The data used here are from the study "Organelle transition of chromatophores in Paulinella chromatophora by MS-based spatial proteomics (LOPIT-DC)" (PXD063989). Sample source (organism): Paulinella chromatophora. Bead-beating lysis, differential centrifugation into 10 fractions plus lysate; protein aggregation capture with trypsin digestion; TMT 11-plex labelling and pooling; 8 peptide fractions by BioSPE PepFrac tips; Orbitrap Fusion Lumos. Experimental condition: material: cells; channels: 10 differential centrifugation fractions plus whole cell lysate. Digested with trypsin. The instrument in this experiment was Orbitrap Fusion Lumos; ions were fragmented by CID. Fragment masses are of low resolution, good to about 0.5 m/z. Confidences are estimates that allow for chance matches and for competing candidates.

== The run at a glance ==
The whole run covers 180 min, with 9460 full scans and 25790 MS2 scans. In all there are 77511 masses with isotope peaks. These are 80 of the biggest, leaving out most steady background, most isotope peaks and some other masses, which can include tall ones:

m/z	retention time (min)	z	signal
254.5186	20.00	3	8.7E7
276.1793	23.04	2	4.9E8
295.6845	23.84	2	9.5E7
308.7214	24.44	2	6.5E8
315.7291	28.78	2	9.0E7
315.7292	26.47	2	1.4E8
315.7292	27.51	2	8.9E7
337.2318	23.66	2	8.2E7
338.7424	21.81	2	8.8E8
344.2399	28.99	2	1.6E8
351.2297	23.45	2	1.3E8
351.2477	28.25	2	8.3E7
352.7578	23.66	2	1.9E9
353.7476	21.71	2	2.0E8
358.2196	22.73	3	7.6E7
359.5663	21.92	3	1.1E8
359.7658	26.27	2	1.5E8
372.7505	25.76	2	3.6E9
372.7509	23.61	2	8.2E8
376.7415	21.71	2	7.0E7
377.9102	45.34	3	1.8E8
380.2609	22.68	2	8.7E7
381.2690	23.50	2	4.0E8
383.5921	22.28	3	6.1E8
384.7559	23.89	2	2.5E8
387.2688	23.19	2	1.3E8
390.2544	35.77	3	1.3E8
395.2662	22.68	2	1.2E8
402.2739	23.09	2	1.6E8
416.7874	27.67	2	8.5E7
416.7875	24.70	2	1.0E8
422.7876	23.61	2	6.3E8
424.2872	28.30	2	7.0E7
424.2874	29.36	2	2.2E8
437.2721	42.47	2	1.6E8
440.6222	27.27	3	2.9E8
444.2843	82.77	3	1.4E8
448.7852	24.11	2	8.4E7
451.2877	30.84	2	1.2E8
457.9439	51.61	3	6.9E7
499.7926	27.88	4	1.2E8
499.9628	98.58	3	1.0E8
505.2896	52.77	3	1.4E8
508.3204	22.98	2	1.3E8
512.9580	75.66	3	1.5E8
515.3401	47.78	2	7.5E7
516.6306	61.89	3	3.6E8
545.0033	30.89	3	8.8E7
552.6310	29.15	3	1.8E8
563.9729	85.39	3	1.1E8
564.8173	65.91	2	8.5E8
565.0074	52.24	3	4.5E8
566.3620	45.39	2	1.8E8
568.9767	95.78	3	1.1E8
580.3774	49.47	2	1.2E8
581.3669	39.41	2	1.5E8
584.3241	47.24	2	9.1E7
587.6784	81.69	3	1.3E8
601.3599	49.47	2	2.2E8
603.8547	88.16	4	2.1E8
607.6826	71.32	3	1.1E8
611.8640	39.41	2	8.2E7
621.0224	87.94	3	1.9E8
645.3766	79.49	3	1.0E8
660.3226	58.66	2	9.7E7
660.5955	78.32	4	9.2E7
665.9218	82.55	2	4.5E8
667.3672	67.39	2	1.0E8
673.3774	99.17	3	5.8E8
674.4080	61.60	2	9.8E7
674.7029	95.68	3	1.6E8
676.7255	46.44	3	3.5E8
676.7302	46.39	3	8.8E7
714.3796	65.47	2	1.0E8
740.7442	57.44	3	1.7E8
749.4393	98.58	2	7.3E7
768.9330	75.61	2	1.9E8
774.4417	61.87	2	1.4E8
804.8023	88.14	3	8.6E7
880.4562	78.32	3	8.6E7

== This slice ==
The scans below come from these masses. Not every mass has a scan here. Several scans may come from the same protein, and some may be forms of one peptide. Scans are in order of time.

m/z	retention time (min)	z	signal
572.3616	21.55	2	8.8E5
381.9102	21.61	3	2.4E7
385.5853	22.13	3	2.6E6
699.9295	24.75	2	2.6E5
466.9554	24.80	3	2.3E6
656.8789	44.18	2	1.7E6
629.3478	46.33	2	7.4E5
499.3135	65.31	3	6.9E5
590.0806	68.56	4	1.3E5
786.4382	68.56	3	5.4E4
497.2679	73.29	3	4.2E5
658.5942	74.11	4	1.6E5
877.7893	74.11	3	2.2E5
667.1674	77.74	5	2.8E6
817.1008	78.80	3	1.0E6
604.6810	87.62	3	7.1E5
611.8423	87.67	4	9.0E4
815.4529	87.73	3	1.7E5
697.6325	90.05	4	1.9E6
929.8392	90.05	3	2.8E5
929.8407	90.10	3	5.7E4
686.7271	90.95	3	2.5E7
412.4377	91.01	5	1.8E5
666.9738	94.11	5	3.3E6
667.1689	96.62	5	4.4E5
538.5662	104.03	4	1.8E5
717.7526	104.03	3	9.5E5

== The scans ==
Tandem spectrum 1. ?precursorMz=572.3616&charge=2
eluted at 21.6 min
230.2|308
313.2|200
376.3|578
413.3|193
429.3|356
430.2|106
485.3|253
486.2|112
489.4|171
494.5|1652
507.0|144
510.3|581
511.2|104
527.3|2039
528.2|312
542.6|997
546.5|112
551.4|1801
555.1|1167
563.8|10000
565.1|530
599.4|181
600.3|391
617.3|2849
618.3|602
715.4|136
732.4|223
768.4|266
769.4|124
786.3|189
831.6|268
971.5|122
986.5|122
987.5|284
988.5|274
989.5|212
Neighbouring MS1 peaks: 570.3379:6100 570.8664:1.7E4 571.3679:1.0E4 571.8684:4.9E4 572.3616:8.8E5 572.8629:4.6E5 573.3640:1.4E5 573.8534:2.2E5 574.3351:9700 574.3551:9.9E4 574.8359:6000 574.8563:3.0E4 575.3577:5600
Peptide call: RRVDQLK(+229.16)
Confidence: 99%
Competing matches: none found
Fragment assignments:
| m/z | ion |
|---|---|
| 617.3 | y3 |
| 527.3 | b4 |
| 494.5 | y6^2 |
| 618.3 | y3 isotope |
| 510.3 | b4-NH3 |
| 376.3 | y1 |
| 600.3 | y3-NH3 |
| 528.2 | b4 isotope |
| 987.5 | y6 |
| 831.6 | y5 |
| 768.4 | b6 |
| 485.3 | y6-H2O^2 |
| 732.4 | y4 |
| 313.2 | b2 |
| 489.4 | y2 |
| 769.4 | b6 isotope |
| 511.2 | b4-NH3 isotope |

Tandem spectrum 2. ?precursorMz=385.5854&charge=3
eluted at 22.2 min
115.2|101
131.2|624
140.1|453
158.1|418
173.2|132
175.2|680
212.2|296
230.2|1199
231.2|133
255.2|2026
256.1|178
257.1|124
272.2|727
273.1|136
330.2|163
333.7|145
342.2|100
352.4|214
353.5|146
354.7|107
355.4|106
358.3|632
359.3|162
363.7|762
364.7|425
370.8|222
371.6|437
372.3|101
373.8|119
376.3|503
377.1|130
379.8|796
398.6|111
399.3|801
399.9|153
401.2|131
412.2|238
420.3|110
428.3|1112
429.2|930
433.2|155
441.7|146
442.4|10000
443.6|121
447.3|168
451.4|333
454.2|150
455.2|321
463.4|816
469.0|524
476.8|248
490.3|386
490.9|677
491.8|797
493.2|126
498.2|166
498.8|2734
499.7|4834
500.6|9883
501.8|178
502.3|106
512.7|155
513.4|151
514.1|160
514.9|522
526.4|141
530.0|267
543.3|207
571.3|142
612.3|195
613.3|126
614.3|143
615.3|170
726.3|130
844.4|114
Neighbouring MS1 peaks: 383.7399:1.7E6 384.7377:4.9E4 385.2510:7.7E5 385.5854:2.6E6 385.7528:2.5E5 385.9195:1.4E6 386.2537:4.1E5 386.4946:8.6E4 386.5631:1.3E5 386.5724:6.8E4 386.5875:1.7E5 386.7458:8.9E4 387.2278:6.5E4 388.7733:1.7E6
Peptide call: unidentified

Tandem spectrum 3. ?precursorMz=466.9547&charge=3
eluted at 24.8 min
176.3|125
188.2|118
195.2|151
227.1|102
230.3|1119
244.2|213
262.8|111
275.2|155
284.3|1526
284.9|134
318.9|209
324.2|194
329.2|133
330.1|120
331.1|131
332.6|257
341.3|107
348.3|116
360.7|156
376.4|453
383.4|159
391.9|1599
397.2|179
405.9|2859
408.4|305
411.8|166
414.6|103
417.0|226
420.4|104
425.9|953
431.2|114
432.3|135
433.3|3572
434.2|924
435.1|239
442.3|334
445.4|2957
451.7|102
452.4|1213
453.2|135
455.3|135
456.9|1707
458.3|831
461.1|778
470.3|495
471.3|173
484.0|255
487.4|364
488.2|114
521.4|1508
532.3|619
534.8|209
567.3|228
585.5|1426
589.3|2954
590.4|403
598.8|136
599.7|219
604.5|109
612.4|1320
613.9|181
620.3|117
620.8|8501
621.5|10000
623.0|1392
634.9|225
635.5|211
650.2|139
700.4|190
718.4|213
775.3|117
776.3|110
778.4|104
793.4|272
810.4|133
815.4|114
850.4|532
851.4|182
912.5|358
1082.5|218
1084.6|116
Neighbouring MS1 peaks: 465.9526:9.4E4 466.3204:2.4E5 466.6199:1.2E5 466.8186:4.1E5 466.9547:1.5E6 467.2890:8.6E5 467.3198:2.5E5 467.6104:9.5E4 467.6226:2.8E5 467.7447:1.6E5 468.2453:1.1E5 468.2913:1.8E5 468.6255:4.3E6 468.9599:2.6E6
Peptide call: (+229.16)-TRPPEGVGK(+229.16)
Confidence: 99%
Competing matches: none found
Fragment assignments:
| m/z | ion |
|---|---|
| 433.3 | y2 |
| 589.3 | y4 |
| 405.9 | b5^2 |
| 456.9 | y7^2 |
| 461.1 | parent-H2O^3 |
| 532.3 | y3 |
| 470.3 | b2-NH3 |
| 376.4 | y1 |
| 590.4 | y4 isotope |
| 487.4 | b2 |
| 912.5 | y7 |
| 408.4 | y6^2 |
| 793.4 | b5-NH3 |
| 484.0 | b7^2 |
| 567.3 | b3-NH3 |
| 244.2 | b2^2 |
| 718.4 | y5 |
| 534.8 | y8^2 |
| 471.3 | b2-NH3 isotope |
| 488.2 | b2 isotope |

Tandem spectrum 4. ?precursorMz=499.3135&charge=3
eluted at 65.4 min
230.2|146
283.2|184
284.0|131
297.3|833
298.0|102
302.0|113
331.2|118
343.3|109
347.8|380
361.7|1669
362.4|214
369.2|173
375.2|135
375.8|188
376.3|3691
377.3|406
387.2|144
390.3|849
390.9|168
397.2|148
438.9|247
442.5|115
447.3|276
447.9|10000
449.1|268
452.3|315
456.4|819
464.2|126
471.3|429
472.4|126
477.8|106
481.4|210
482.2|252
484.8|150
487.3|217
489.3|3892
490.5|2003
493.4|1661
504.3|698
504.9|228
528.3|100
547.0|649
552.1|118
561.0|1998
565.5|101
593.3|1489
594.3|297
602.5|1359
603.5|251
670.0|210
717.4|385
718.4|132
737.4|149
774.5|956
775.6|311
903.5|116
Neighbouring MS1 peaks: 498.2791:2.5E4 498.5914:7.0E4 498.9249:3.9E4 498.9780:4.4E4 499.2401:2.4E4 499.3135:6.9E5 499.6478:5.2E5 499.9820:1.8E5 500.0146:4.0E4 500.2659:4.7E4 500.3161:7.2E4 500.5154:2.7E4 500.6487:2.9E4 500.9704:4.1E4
Peptide call: (+229.16)-IIHEGDLLK(+229.16)
Confidence: 99%
Competing matches: none found
Fragment assignments:
| m/z | ion |
|---|---|
| 447.9 | b6^2 |
| 489.3 | y2 |
| 376.3 | y1 |
| 561.0 | b8^2 |
| 361.7 | b4^2 |
| 493.4 | parent-H2O^3 |
| 593.3 | b3 |
| 602.5 | y3 |
| 774.5 | y5 |
| 390.3 | b5^2 |
| 297.3 | b3^2 |
| 456.4 | b2 |
| 504.3 | b7^2 |
| 471.3 | y2-H2O |
| 377.3 | y1 isotope |
| 717.4 | y4 |
| 452.3 | y6^2 |
| 775.6 | y5 isotope |
| 594.3 | b3 isotope |
| 603.5 | y3 isotope |
| 438.9 | b6-H2O^2 |
| 718.4 | y4 isotope |
| 472.4 | y2-H2O isotope |

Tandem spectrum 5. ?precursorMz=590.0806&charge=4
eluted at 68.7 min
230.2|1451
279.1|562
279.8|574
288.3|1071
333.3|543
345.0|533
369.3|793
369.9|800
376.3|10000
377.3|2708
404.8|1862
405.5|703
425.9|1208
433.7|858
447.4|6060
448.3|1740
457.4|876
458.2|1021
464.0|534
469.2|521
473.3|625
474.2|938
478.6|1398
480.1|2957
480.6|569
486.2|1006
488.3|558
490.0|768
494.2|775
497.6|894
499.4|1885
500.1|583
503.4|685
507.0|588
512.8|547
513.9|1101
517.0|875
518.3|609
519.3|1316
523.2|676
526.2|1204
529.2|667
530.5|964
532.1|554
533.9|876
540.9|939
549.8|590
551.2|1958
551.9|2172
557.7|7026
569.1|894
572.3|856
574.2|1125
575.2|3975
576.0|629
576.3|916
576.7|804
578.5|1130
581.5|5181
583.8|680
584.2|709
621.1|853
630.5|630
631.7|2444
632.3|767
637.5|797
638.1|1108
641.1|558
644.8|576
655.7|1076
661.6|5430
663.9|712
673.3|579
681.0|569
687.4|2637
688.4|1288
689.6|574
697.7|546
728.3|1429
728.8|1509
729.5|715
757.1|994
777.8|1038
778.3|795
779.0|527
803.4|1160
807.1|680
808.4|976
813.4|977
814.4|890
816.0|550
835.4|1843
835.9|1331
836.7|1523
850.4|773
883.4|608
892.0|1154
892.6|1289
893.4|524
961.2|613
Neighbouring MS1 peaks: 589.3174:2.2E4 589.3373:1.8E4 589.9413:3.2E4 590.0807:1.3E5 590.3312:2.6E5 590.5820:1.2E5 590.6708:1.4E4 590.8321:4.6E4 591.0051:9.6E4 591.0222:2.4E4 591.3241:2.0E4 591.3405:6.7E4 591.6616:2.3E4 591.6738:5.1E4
Peptide call: (+229.16)-DVDGAYM(+15.99)TK(+229.16)VDLQAK(+229.16)
Confidence: 99%
Competing matches: none found
Fragment assignments:
| m/z | ion |
|---|---|
| 376.3 | y1 |
| 557.7 | y10^3 |
| 447.4 | y2 |
| 581.5 | y11^3 |
| 575.2 | y3 |
| 377.3 | y1 isotope |
| 687.4 | b5 |
| 499.4 | b7^2 |
| 835.4 | b11^2 |
| 448.3 | y2 isotope |
| 803.4 | y5 |
| 892.0 | b12^2 |
| 850.4 | b6 |
| 630.5 | y7^2 |
| 681.0 | y8^2 |

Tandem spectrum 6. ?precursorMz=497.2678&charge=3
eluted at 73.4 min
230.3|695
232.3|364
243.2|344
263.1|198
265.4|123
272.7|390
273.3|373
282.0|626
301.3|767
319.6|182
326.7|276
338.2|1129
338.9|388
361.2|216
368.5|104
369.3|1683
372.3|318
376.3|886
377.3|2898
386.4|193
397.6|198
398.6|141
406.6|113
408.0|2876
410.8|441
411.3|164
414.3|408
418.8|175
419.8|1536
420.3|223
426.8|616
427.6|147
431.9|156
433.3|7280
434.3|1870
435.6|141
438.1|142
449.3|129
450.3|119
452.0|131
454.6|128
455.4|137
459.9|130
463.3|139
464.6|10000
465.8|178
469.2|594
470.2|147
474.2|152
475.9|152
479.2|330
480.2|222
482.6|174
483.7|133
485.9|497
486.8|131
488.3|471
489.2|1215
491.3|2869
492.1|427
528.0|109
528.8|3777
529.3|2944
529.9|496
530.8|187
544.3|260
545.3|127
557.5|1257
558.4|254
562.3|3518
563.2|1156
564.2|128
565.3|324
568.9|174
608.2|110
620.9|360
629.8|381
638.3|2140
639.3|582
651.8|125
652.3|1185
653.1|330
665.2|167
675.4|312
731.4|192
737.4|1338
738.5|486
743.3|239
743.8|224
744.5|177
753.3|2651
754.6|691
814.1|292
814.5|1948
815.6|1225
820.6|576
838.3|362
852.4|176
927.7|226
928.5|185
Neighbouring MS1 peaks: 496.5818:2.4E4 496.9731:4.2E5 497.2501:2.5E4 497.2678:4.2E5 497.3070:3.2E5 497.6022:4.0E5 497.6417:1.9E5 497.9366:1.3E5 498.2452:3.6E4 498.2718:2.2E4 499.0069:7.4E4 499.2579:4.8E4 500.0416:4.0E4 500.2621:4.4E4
Peptide call: unidentified

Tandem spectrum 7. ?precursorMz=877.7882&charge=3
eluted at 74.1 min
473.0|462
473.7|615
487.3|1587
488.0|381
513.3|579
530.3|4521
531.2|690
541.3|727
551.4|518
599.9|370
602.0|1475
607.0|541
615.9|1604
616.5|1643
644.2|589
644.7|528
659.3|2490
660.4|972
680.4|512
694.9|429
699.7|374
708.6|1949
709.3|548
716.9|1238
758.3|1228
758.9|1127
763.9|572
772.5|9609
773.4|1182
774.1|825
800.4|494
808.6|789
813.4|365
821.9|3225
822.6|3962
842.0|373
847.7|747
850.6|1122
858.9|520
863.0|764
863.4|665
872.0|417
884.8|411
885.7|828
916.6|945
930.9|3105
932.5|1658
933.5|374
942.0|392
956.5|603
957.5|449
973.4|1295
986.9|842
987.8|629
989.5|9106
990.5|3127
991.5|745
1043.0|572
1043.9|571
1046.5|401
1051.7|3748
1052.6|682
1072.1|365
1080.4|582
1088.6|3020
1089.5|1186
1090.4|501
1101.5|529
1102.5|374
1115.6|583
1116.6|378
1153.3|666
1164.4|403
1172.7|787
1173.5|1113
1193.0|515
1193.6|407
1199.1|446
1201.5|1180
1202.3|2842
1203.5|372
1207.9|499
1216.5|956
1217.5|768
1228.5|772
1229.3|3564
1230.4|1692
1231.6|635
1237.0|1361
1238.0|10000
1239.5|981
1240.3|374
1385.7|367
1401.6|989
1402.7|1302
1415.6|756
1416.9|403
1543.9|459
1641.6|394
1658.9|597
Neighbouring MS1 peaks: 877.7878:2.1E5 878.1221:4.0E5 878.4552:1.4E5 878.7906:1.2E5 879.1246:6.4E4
Peptide call: (+229.16)-PTIRFEQEGQQVGC(+57.02)IEGANLR
Confidence: 99%
Competing matches: none found
Fragment assignments:
| m/z | ion |
|---|---|
| 772.5 | y7 or b11^2 |
| 989.5 | y9 |
| 530.3 | y5 |
| 1051.7 | b16^2 |
| 1229.3 | b20^2 |
| 821.9 | b12^2 |
| 990.5 | y9 isotope |
| 930.9 | b14^2 |
| 1088.6 | y10 |
| 659.3 | y6 |
| 708.6 | b10^2 |
| 932.5 | y8 |
| 615.9 | b8^2 |
| 487.3 | b6^2 |
| 973.4 | b6 |
| 1089.5 | y10 isotope |
| 850.6 | b13^2 |
| 1401.6 | y13 |
| 660.4 | y6 isotope |
| 1216.5 | y11 |
| 986.9 | b15^2 |
| 885.7 | y16-H2O^2 |
| 1172.7 | b19^2 |
| 1217.5 | y11 isotope |
| 541.3 | b3 |
| 531.2 | y5 isotope |
| 1153.3 | y20^2 |
| 956.5 | b6-NH3 |
| 1658.9 | y15 |
| 1115.6 | b18^2 |
| 1101.5 | b7 |
| 680.4 | b4-NH3 |
| 1543.9 | b11 |
| 957.5 | b6-NH3 isotope |
| 933.5 | y8 isotope |

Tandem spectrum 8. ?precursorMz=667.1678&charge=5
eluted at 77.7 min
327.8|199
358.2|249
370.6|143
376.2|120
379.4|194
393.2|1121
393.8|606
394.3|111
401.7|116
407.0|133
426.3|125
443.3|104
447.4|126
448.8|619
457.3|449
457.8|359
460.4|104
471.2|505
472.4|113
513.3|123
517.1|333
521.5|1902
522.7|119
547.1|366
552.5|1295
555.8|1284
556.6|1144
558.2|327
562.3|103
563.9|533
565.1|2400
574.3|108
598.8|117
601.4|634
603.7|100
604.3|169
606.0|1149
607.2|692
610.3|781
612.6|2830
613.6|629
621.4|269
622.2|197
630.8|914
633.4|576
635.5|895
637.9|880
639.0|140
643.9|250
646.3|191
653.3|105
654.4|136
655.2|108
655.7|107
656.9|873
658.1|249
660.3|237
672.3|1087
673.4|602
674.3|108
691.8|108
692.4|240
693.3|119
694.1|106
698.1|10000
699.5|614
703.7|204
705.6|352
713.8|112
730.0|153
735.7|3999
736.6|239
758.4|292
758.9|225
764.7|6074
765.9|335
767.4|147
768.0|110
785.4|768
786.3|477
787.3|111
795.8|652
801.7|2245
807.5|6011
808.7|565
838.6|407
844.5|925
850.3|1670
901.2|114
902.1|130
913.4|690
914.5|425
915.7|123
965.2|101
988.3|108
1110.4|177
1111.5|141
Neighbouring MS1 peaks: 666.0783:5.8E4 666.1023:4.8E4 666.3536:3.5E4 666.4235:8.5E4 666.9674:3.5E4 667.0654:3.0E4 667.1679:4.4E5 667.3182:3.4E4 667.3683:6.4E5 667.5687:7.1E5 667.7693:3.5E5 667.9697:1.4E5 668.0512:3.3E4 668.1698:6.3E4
Peptide call: (+229.16)-QISNLQQSISDAEQRGEN(+0.98)ALK(+229.16)DAK(+229.16)
Confidence: 65%
Competing matches: (+229.16)-QISN(+0.98)LQQSISDAEQRGENALK(+229.16)DAK(+229.16) (confidence 5%); (+229.16)-QISNLQ(+0.98)QSISDAEQRGENALK(+229.16)DAK(+229.16) (confidence 5%); (+229.16)-QISNLQQ(+0.98)SISDAEQRGENALK(+229.16)DAK(+229.16) (confidence 5%); something unlisted (confidence 20%)
Fragment assignments for the leading candidate:
| m/z | ion |
|---|---|
| 698.1 | y15^3 |
| 764.7 | y17^3 |
| 807.5 | y18^3 |
| 735.7 | y16^3 |
| 521.5 | b7^2 |
| 552.5 | y6^2 |
| 393.2 | b5^2 |
| 672.3 | b4 |
| 785.4 | b5 |
| 913.4 | b6 |
| 673.4 | b4 isotope |
| 471.2 | b2 |
| 786.3 | b5 isotope |
| 914.5 | b6 isotope |
| 558.2 | b3 |
| 472.4 | b2 isotope |

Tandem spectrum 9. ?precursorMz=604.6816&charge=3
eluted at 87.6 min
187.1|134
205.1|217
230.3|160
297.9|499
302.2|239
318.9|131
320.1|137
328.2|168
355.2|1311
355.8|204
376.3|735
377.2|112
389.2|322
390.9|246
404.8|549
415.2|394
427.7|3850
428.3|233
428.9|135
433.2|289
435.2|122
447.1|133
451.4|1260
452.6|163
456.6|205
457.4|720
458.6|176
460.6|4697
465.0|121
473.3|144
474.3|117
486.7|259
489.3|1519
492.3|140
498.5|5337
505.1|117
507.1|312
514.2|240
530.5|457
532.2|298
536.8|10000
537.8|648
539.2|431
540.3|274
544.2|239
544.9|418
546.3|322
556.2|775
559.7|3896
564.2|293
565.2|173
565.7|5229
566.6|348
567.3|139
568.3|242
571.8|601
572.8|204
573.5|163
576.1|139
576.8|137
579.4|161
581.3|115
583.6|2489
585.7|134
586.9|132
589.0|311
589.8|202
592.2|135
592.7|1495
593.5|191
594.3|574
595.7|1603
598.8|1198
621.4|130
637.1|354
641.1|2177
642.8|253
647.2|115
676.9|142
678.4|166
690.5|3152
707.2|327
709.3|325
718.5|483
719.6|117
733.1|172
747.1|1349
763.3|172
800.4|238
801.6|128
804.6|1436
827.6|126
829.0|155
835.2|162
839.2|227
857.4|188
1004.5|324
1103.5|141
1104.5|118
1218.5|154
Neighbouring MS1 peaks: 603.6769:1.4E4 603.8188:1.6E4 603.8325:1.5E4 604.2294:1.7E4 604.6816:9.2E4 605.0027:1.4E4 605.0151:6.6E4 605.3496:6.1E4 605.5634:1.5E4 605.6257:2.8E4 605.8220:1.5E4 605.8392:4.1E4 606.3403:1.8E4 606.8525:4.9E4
Peptide call: (+229.16)-GAVHDVK(+229.16)DVLDSV
Confidence: 99%
Competing matches: none found
Fragment assignments:
| m/z | ion |
|---|---|
| 536.8 | b11^3 |
| 498.5 | b10^3 |
| 565.7 | b12^3 |
| 460.6 | b9^3 |
| 427.7 | b8^3 |
| 690.5 | b9^2 |
| 583.6 | b7^2 |
| 641.1 | b8^2 |
| 804.6 | b11^2 |
| 747.1 | b10^2 |
| 355.2 | b5^2 |
| 598.8 | parent-H2O^3 |
| 457.4 | b3 |
| 594.3 | b4 |
| 404.8 | b6^2 |
| 297.9 | b4^2 |
| 415.2 | y4-H2O |
| 709.3 | b5 |
| 1004.5 | y7 |
| 532.2 | y5 |
| 433.2 | y4 |
| 514.2 | y5-H2O |
| 302.2 | y3-H2O |
| 205.1 | y2 |
| 458.6 | b3 isotope |

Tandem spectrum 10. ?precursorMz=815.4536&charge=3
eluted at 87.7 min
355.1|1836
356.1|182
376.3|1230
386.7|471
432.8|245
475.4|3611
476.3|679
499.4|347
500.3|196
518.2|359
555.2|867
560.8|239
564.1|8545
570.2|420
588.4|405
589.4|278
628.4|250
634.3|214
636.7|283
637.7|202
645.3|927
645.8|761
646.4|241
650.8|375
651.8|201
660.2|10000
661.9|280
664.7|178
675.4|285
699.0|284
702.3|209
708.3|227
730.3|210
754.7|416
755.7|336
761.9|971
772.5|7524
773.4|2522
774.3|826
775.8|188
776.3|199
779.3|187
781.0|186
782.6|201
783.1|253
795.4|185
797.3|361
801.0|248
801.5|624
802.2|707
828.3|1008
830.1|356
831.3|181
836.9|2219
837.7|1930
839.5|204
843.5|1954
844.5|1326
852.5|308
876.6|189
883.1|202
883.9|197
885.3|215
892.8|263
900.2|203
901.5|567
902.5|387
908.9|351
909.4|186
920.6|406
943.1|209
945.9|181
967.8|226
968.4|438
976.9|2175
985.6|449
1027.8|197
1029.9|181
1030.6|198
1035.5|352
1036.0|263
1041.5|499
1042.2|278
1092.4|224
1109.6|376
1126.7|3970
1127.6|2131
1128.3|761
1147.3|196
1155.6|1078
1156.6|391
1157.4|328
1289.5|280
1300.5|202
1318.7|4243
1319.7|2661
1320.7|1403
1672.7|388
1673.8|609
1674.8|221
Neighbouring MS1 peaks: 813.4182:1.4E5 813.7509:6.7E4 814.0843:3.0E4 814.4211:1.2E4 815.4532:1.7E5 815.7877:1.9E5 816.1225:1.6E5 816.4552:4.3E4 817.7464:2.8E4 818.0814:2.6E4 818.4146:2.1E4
Peptide call: (+229.16)-GLVENTPTNYPQEPSIVK(+229.16)
Confidence: 99%
Competing matches: none found
Fragment assignments:
| m/z | ion |
|---|---|
| 660.2 | b10^2 |
| 564.1 | y8^2 |
| 772.5 | y5 |
| 1318.7 | b10 |
| 1126.7 | y8 |
| 475.4 | y2 |
| 1319.7 | b10 isotope |
| 773.4 | y5 isotope |
| 836.9 | b13^2 |
| 976.9 | b16-H2O^2 or b16-NH3^2 |
| 1127.6 | y8 isotope |
| 843.5 | b6 |
| 844.5 | b6 isotope |
| 376.3 | y1 |
| 1155.6 | b9 |
| 828.3 | b13-H2O^2 |
| 645.3 | y9^2 |
| 476.3 | y2 isotope |
| 801.5 | y12^2 |
| 901.5 | y6 |
| 1041.5 | b8 |
| 386.7 | y5^2 |
| 985.6 | b16^2 |
| 588.4 | y3 |
| 1156.6 | b9 isotope |
| 902.5 | y6 isotope |
| 1109.6 | y8-NH3 |
| 908.9 | y14^2 |
| 499.4 | b3 |
| 628.4 | b4 |
| 702.3 | y10^2 |

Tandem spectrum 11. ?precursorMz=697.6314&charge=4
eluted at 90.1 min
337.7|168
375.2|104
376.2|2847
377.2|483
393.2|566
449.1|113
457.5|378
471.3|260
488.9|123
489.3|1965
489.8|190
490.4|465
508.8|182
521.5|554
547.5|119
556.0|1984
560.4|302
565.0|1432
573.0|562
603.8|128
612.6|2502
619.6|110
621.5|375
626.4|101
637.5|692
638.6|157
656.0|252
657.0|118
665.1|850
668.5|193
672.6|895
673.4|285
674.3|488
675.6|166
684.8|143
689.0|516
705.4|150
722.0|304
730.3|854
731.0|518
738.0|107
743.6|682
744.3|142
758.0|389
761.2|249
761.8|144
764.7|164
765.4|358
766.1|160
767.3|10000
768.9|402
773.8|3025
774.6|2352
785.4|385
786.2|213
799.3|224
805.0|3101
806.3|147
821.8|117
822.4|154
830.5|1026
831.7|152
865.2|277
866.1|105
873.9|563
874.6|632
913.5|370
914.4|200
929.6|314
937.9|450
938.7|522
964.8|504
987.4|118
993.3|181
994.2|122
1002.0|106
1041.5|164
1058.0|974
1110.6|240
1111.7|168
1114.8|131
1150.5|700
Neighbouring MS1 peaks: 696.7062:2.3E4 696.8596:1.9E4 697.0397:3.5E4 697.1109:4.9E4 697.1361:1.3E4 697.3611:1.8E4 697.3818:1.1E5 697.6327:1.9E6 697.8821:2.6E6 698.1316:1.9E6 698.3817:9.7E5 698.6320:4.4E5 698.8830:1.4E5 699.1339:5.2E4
Peptide call: (+229.16)-QISNLQQSISDAEQRGENALK(+229.16)
Confidence: 99%
Competing matches: none found
Fragment assignments:
| m/z | ion |
|---|---|
| 805.0 | y20-H2O^3 or b20^3 |
| 773.8 | y12^2 |
| 376.2 | y1 |
| 489.3 | y2 |
| 565.0 | b8^2 |
| 830.5 | y13^2 |
| 1058.0 | b17^2 |
| 672.6 | b4 |
| 730.3 | y11^2 |
| 665.1 | b10^2 |
| 873.9 | y14^2 |
| 573.0 | y8^2 |
| 674.3 | y4 |
| 377.2 | y1 isotope |
| 937.9 | y15^2 |
| 758.0 | b12^2 |
| 913.5 | b6 |
| 560.4 | y3 |
| 673.4 | b4 isotope |
| 1110.6 | b8-H2O |
| 914.4 | b6 isotope |
| 1111.7 | b8-H2O isotope |

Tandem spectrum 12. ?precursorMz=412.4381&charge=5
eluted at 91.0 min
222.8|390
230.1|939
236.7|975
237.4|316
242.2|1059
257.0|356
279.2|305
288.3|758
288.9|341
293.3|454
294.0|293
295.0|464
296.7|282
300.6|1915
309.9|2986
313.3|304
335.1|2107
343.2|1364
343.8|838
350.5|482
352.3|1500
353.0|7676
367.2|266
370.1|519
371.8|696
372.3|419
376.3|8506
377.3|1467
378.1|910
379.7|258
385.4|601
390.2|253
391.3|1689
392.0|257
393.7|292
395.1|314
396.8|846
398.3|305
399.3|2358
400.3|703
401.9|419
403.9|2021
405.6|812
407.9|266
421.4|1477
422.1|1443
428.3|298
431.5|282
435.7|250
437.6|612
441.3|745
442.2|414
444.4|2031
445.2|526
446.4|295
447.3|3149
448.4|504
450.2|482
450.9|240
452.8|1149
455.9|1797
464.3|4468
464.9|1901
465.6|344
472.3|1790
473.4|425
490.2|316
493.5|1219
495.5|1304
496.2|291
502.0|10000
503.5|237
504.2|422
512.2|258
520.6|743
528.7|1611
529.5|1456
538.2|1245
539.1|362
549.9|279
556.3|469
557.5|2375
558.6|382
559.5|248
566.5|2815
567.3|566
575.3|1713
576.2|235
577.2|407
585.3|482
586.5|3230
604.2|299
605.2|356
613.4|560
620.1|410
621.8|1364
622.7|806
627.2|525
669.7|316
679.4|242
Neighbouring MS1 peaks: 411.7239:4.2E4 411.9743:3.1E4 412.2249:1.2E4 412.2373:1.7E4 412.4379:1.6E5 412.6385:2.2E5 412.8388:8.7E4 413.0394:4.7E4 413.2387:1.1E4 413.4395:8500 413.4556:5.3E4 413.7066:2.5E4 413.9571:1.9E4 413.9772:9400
Peptide call: NK(+229.16)LNDLEDALQQAK(+229.16)
Confidence: 99%
Competing matches: none found
Fragment assignments:
| m/z | ion |
|---|---|
| 502.0 | y7^2 |
| 376.3 | y1 |
| 464.3 | b6^2 |
| 586.5 | b8^2 |
| 447.3 | y2 |
| 566.5 | y8^2 |
| 444.4 | a2 or y6^2 |
| 472.3 | b2 |
| 575.3 | y3 |
| 528.7 | b7^2 |
| 377.3 | y1 isotope |
| 621.8 | b9^2 |
| 236.7 | b2^2 |
| 448.4 | y2 isotope |
| 585.3 | b3 |
| 473.4 | b2 isotope |
| 576.2 | y3 isotope |

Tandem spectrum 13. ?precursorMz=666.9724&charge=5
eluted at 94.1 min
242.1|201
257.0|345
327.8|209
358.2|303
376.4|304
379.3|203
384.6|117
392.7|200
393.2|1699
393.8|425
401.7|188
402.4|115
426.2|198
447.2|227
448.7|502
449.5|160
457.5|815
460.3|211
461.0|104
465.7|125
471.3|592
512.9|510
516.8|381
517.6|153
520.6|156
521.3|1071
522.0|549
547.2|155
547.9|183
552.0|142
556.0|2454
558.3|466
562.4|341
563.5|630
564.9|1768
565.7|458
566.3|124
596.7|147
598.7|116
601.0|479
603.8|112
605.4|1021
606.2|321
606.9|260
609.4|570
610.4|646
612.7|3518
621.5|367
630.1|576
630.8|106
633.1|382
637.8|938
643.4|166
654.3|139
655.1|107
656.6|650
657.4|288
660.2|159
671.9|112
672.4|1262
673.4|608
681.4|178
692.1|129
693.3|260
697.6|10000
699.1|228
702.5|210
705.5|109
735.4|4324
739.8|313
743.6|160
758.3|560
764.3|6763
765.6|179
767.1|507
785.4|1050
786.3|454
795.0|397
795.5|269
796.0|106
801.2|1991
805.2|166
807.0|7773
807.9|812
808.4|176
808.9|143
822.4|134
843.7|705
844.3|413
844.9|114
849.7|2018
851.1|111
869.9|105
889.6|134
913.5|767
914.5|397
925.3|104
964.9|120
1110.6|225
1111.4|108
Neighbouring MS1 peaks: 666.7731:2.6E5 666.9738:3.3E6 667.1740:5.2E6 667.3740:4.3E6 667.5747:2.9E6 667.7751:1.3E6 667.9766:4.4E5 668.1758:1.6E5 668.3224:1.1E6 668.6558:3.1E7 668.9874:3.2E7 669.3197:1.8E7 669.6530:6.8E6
Relative to scan 11, the neutral mass is about 543.33 Da heavier. Recurring here: that scan's b4, b6, b8^2 and y1.
Peptide call: (+229.16)-QISNLQQSISDAEQRGENALK(+229.16)DAK(+229.16)
Confidence: 99%
Competing matches: none found
Fragment assignments:
| m/z | ion |
|---|---|
| 697.6 | y15^3 |
| 807.0 | y18^3 |
| 764.3 | y17^3 |
| 735.4 | y16^3 |
| 849.7 | y19^3 |
| 564.9 | b8^2 |
| 393.2 | b5^2 |
| 672.4 | b4 |
| 521.3 | b7^2 |
| 785.4 | b5 |
| 457.5 | b6^2 |
| 913.5 | b6 |
| 673.4 | b4 isotope |
| 471.3 | b2 |
| 558.3 | b3 |
| 786.3 | b5 isotope |
| 914.5 | b6 isotope |
| 562.4 | y3 |
| 376.4 | y1 |
| 447.2 | y2 |
| 1110.6 | b8-H2O |

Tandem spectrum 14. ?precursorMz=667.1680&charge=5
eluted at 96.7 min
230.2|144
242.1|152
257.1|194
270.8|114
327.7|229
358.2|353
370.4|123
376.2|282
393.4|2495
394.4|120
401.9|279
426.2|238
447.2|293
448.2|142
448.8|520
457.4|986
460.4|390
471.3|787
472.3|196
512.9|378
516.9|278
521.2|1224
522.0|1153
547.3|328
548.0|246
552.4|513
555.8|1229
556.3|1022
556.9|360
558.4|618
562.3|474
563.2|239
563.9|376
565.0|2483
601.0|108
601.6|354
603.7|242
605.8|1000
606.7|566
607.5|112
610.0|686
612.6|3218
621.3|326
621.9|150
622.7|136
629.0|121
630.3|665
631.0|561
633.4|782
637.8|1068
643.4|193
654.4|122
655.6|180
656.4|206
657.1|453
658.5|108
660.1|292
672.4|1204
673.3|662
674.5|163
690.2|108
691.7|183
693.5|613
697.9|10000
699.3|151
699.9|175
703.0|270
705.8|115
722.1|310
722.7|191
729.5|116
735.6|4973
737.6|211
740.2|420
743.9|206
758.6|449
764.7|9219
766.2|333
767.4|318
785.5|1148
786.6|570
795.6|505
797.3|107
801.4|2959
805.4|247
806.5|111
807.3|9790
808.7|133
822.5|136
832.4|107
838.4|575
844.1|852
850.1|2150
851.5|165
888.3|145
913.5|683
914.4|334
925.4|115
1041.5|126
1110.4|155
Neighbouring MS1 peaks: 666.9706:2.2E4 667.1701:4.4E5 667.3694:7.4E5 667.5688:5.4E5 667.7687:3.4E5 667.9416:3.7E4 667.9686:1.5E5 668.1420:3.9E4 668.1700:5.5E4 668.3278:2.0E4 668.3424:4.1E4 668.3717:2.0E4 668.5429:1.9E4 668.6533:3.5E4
Relative to scan 13, this peptide measures about 0.98 Da heavier. Shared peaks include that scan's y1, y2, y3, y15^3, y16^3, y17^3, y18^3 and y19^3.
Peptide call: (+229.16)-QISNLQQSISDAEQRGEN(+0.98)ALK(+229.16)DAK(+229.16)
Confidence: 95%
Competing matches: none found
Fragment assignments:
| m/z | ion |
|---|---|
| 697.9 | y15^3 |
| 807.3 | y18^3 |
| 764.7 | y17^3 |
| 735.6 | y16^3 |
| 801.4 | y18-H2O^3 or y18-NH3^3 |
| 393.4 | b5^2 |
| 565.0 | b8^2 |
| 850.1 | y19^3 |
| 672.4 | b4 |
| 785.5 | b5 |
| 457.4 | b6^2 |
| 471.3 | b2 |
| 913.5 | b6 |
| 673.3 | b4 isotope |
| 558.4 | b3 |
| 786.6 | b5 isotope |
| 562.3 | y3 |
| 358.2 | b1 |
| 914.4 | b6 isotope |
| 447.2 | y2 |
| 376.2 | y1 |
| 472.3 | b2 isotope |

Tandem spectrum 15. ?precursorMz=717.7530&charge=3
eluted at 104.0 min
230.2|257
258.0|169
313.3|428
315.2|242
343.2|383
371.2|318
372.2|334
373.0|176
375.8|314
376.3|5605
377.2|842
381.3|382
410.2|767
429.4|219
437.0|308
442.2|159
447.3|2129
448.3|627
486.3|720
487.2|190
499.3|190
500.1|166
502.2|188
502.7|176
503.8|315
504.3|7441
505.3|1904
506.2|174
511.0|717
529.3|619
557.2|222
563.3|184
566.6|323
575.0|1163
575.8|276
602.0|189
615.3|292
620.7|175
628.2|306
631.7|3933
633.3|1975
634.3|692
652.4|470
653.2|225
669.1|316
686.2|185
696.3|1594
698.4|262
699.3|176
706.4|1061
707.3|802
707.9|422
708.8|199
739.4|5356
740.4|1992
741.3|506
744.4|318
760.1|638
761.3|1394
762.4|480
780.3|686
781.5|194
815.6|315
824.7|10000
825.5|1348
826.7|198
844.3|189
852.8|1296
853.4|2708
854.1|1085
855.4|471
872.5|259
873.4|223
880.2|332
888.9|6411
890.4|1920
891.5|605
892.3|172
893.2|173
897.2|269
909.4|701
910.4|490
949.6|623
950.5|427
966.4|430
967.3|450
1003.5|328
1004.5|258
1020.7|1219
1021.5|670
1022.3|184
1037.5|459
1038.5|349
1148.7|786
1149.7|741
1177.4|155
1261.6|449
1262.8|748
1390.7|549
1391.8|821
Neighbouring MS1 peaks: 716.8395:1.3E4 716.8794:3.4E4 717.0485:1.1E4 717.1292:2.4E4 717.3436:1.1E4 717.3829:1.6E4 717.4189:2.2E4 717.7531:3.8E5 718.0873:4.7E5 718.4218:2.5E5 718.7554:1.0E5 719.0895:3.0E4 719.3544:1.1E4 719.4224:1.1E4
Peptide call: (+229.16)-IGEPIPLAQLEQEGAK(+229.16)
Confidence: 99%
Competing matches: none found
Fragment assignments:
| m/z | ion |
|---|---|
| 824.7 | b13^2 |
| 504.3 | y3 |
| 888.9 | b15^2 |
| 376.3 | y1 |
| 739.4 | b5 |
| 631.7 | b10^2 |
| 853.4 | b14^2 |
| 447.3 | y2 |
| 740.4 | b5 isotope |
| 633.3 | y4 |
| 890.4 | y6 |
| 505.3 | y3 isotope |
| 696.3 | b11^2 |
| 761.3 | y5 |
| 1020.7 | b8 |
| 575.0 | b9^2 |
| 377.2 | y1 isotope |
| 1148.7 | b9 |
| 486.3 | y3-H2O |
| 511.0 | b8^2 |
| 634.3 | y4 isotope |
| 1021.5 | b8 isotope |
| 448.3 | y2 isotope |
| 949.6 | b7 |
| 529.3 | b3 |
| 891.5 | y6 isotope |
| 1390.7 | b11 |
| 762.4 | y5 isotope |
| 950.5 | b7 isotope |
| 343.2 | b1 |
| 381.3 | y5^2 |
| 1003.5 | y7 |
| 744.4 | y5-NH3 |
| 615.3 | y4-H2O |
| 872.5 | y6-H2O |
| 1004.5 | y7 isotope |
| 315.2 | a1 |
| 487.2 | y3-H2O isotope |

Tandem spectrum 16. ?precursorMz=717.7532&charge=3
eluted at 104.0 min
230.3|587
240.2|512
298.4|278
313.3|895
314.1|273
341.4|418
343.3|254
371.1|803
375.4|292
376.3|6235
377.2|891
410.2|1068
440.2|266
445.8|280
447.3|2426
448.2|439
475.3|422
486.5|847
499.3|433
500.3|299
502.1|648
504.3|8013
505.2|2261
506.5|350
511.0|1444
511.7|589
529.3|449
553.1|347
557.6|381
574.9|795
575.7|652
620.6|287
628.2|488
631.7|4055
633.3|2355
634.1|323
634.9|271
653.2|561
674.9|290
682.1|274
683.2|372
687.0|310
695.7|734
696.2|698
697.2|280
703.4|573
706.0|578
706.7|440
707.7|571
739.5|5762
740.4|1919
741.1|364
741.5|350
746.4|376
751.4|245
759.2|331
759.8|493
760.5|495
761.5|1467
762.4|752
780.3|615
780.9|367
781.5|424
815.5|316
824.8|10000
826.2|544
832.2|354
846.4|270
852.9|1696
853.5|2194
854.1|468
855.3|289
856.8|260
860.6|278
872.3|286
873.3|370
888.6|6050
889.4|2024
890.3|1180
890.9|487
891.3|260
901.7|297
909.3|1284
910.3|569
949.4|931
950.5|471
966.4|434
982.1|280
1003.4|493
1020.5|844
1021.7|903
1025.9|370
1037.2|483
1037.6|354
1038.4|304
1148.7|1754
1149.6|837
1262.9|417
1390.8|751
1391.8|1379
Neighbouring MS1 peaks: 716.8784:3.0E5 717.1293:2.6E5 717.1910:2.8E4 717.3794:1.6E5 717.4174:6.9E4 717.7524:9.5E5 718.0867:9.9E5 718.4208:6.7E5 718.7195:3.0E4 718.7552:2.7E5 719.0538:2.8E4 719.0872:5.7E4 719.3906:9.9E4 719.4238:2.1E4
Same precursor as scan 15 and at about the same time. Recurring here: scan 15's b13^2, b14^2, b15^2, y1, y2, y3, y4 and y5.
Peptide call: (+229.16)-IGEPIPLAQLEQEGAK(+229.16)
Confidence: 99%
Competing matches: none found
Fragment assignments:
| m/z | ion |
|---|---|
| 824.8 | b13^2 |
| 504.3 | y3 |
| 376.3 | y1 |
| 888.6 | b15^2 |
| 739.5 | b5 |
| 631.7 | b10^2 |
| 447.3 | y2 |
| 633.3 | y4 |
| 505.2 | y3 isotope |
| 853.5 | b14^2 |
| 740.4 | b5 isotope |
| 1148.7 | b9 |
| 761.5 | y5 |
| 511.0 | b8^2 |
| 377.2 | y1 isotope |
| 1020.5 | b8 |
| 1149.6 | b9 isotope |
| 762.4 | y5 isotope |
| 1390.8 | b11 |
| 529.3 | b3 |
| 448.2 | y2 isotope |
| 343.3 | b1 |

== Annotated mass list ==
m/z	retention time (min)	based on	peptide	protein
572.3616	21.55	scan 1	RRVDQLK(+229.16)	KRT1 of Homo sapiens (or a close relative), a contaminant
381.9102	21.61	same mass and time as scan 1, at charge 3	RRVDQLK(+229.16)	KRT1 of Homo sapiens (or a close relative), a contaminant
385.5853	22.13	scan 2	unlabelled	-
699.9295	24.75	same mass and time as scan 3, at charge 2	(+229.16)-TRPPEGVGK(+229.16)	Possible ferredoxin (2Fe-2S) (B1X5S4)
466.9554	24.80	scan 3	(+229.16)-TRPPEGVGK(+229.16)	Possible ferredoxin (2Fe-2S) (B1X5S4)
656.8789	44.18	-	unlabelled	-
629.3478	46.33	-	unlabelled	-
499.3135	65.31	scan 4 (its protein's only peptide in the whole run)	(+229.16)-IIHEGDLLK(+229.16)	map (rests on one peptide)
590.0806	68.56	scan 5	(+229.16)-DVDGAYM(+15.99)TK(+229.16)VDLQAK(+229.16)	KRT1 of Homo sapiens (or a close relative), a contaminant
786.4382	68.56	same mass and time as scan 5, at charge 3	(+229.16)-DVDGAYM(+15.99)TK(+229.16)VDLQAK(+229.16)	KRT1 of Homo sapiens (or a close relative), a contaminant
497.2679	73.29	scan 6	unlabelled	-
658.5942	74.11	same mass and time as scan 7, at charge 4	(+229.16)-PTIRFEQEGQQVGC(+57.02)IEGANLR	Possible ferredoxin (2Fe-2S) (B1X5S4)
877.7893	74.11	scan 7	(+229.16)-PTIRFEQEGQQVGC(+57.02)IEGANLR	Possible ferredoxin (2Fe-2S) (B1X5S4)
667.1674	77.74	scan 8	(+229.16)-QISNLQQSISDAEQRGEN(+0.98)ALK(+229.16)DAK(+229.16) (site uncertain)	KRT1 of Homo sapiens (or a close relative), a contaminant
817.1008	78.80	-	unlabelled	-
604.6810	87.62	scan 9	(+229.16)-GAVHDVK(+229.16)DVLDSV	DCD of Homo sapiens, a contaminant
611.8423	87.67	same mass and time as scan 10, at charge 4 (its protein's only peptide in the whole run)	(+229.16)-GLVENTPTNYPQEPSIVK(+229.16)	cpcE (rests on one peptide)
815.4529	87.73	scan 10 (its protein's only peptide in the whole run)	(+229.16)-GLVENTPTNYPQEPSIVK(+229.16)	cpcE (rests on one peptide)
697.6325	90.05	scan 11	(+229.16)-QISNLQQSISDAEQRGENALK(+229.16)	KRT1 of Homo sapiens (or a close relative), a contaminant
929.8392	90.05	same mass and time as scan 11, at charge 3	(+229.16)-QISNLQQSISDAEQRGENALK(+229.16)	KRT1 of Homo sapiens (or a close relative), a contaminant
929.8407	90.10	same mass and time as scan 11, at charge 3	(+229.16)-QISNLQQSISDAEQRGENALK(+229.16)	KRT1 of Homo sapiens (or a close relative), a contaminant
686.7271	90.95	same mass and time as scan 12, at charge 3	NK(+229.16)LNDLEDALQQAK(+229.16)	KRT1 of Homo sapiens (or a close relative), a contaminant
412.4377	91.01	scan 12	NK(+229.16)LNDLEDALQQAK(+229.16)	KRT1 of Homo sapiens (or a close relative), a contaminant
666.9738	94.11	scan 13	(+229.16)-QISNLQQSISDAEQRGENALK(+229.16)DAK(+229.16)	KRT1 of Homo sapiens (or a close relative), a contaminant
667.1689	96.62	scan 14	(+229.16)-QISNLQQSISDAEQRGEN(+0.98)ALK(+229.16)DAK(+229.16)	KRT1 of Homo sapiens (or a close relative), a contaminant
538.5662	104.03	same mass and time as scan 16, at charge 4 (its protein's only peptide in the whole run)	(+229.16)-IGEPIPLAQLEQEGAK(+229.16)	ycf4 (rests on one peptide)
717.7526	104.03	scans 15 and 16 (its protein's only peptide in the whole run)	(+229.16)-IGEPIPLAQLEQEGAK(+229.16)	ycf4 (rests on one peptide)

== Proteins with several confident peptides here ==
- Scans 1, 5, 8, 11, 12, 13 and 14: 5 peptides of Keratin, type II cytoskeletal 1 (KRT1, P04264, Homo sapiens), a common contaminant. These scans cover residues 240-246, 290-304 and 418-455 of its 644 residues.
- Scans 3 and 7: 2 peptides of Possible ferredoxin (2Fe-2S) (PCC_0884, B1X5S4, Paulinella chromatophora). These scans cover residues 2-22 and 96-104 of its 120 residues.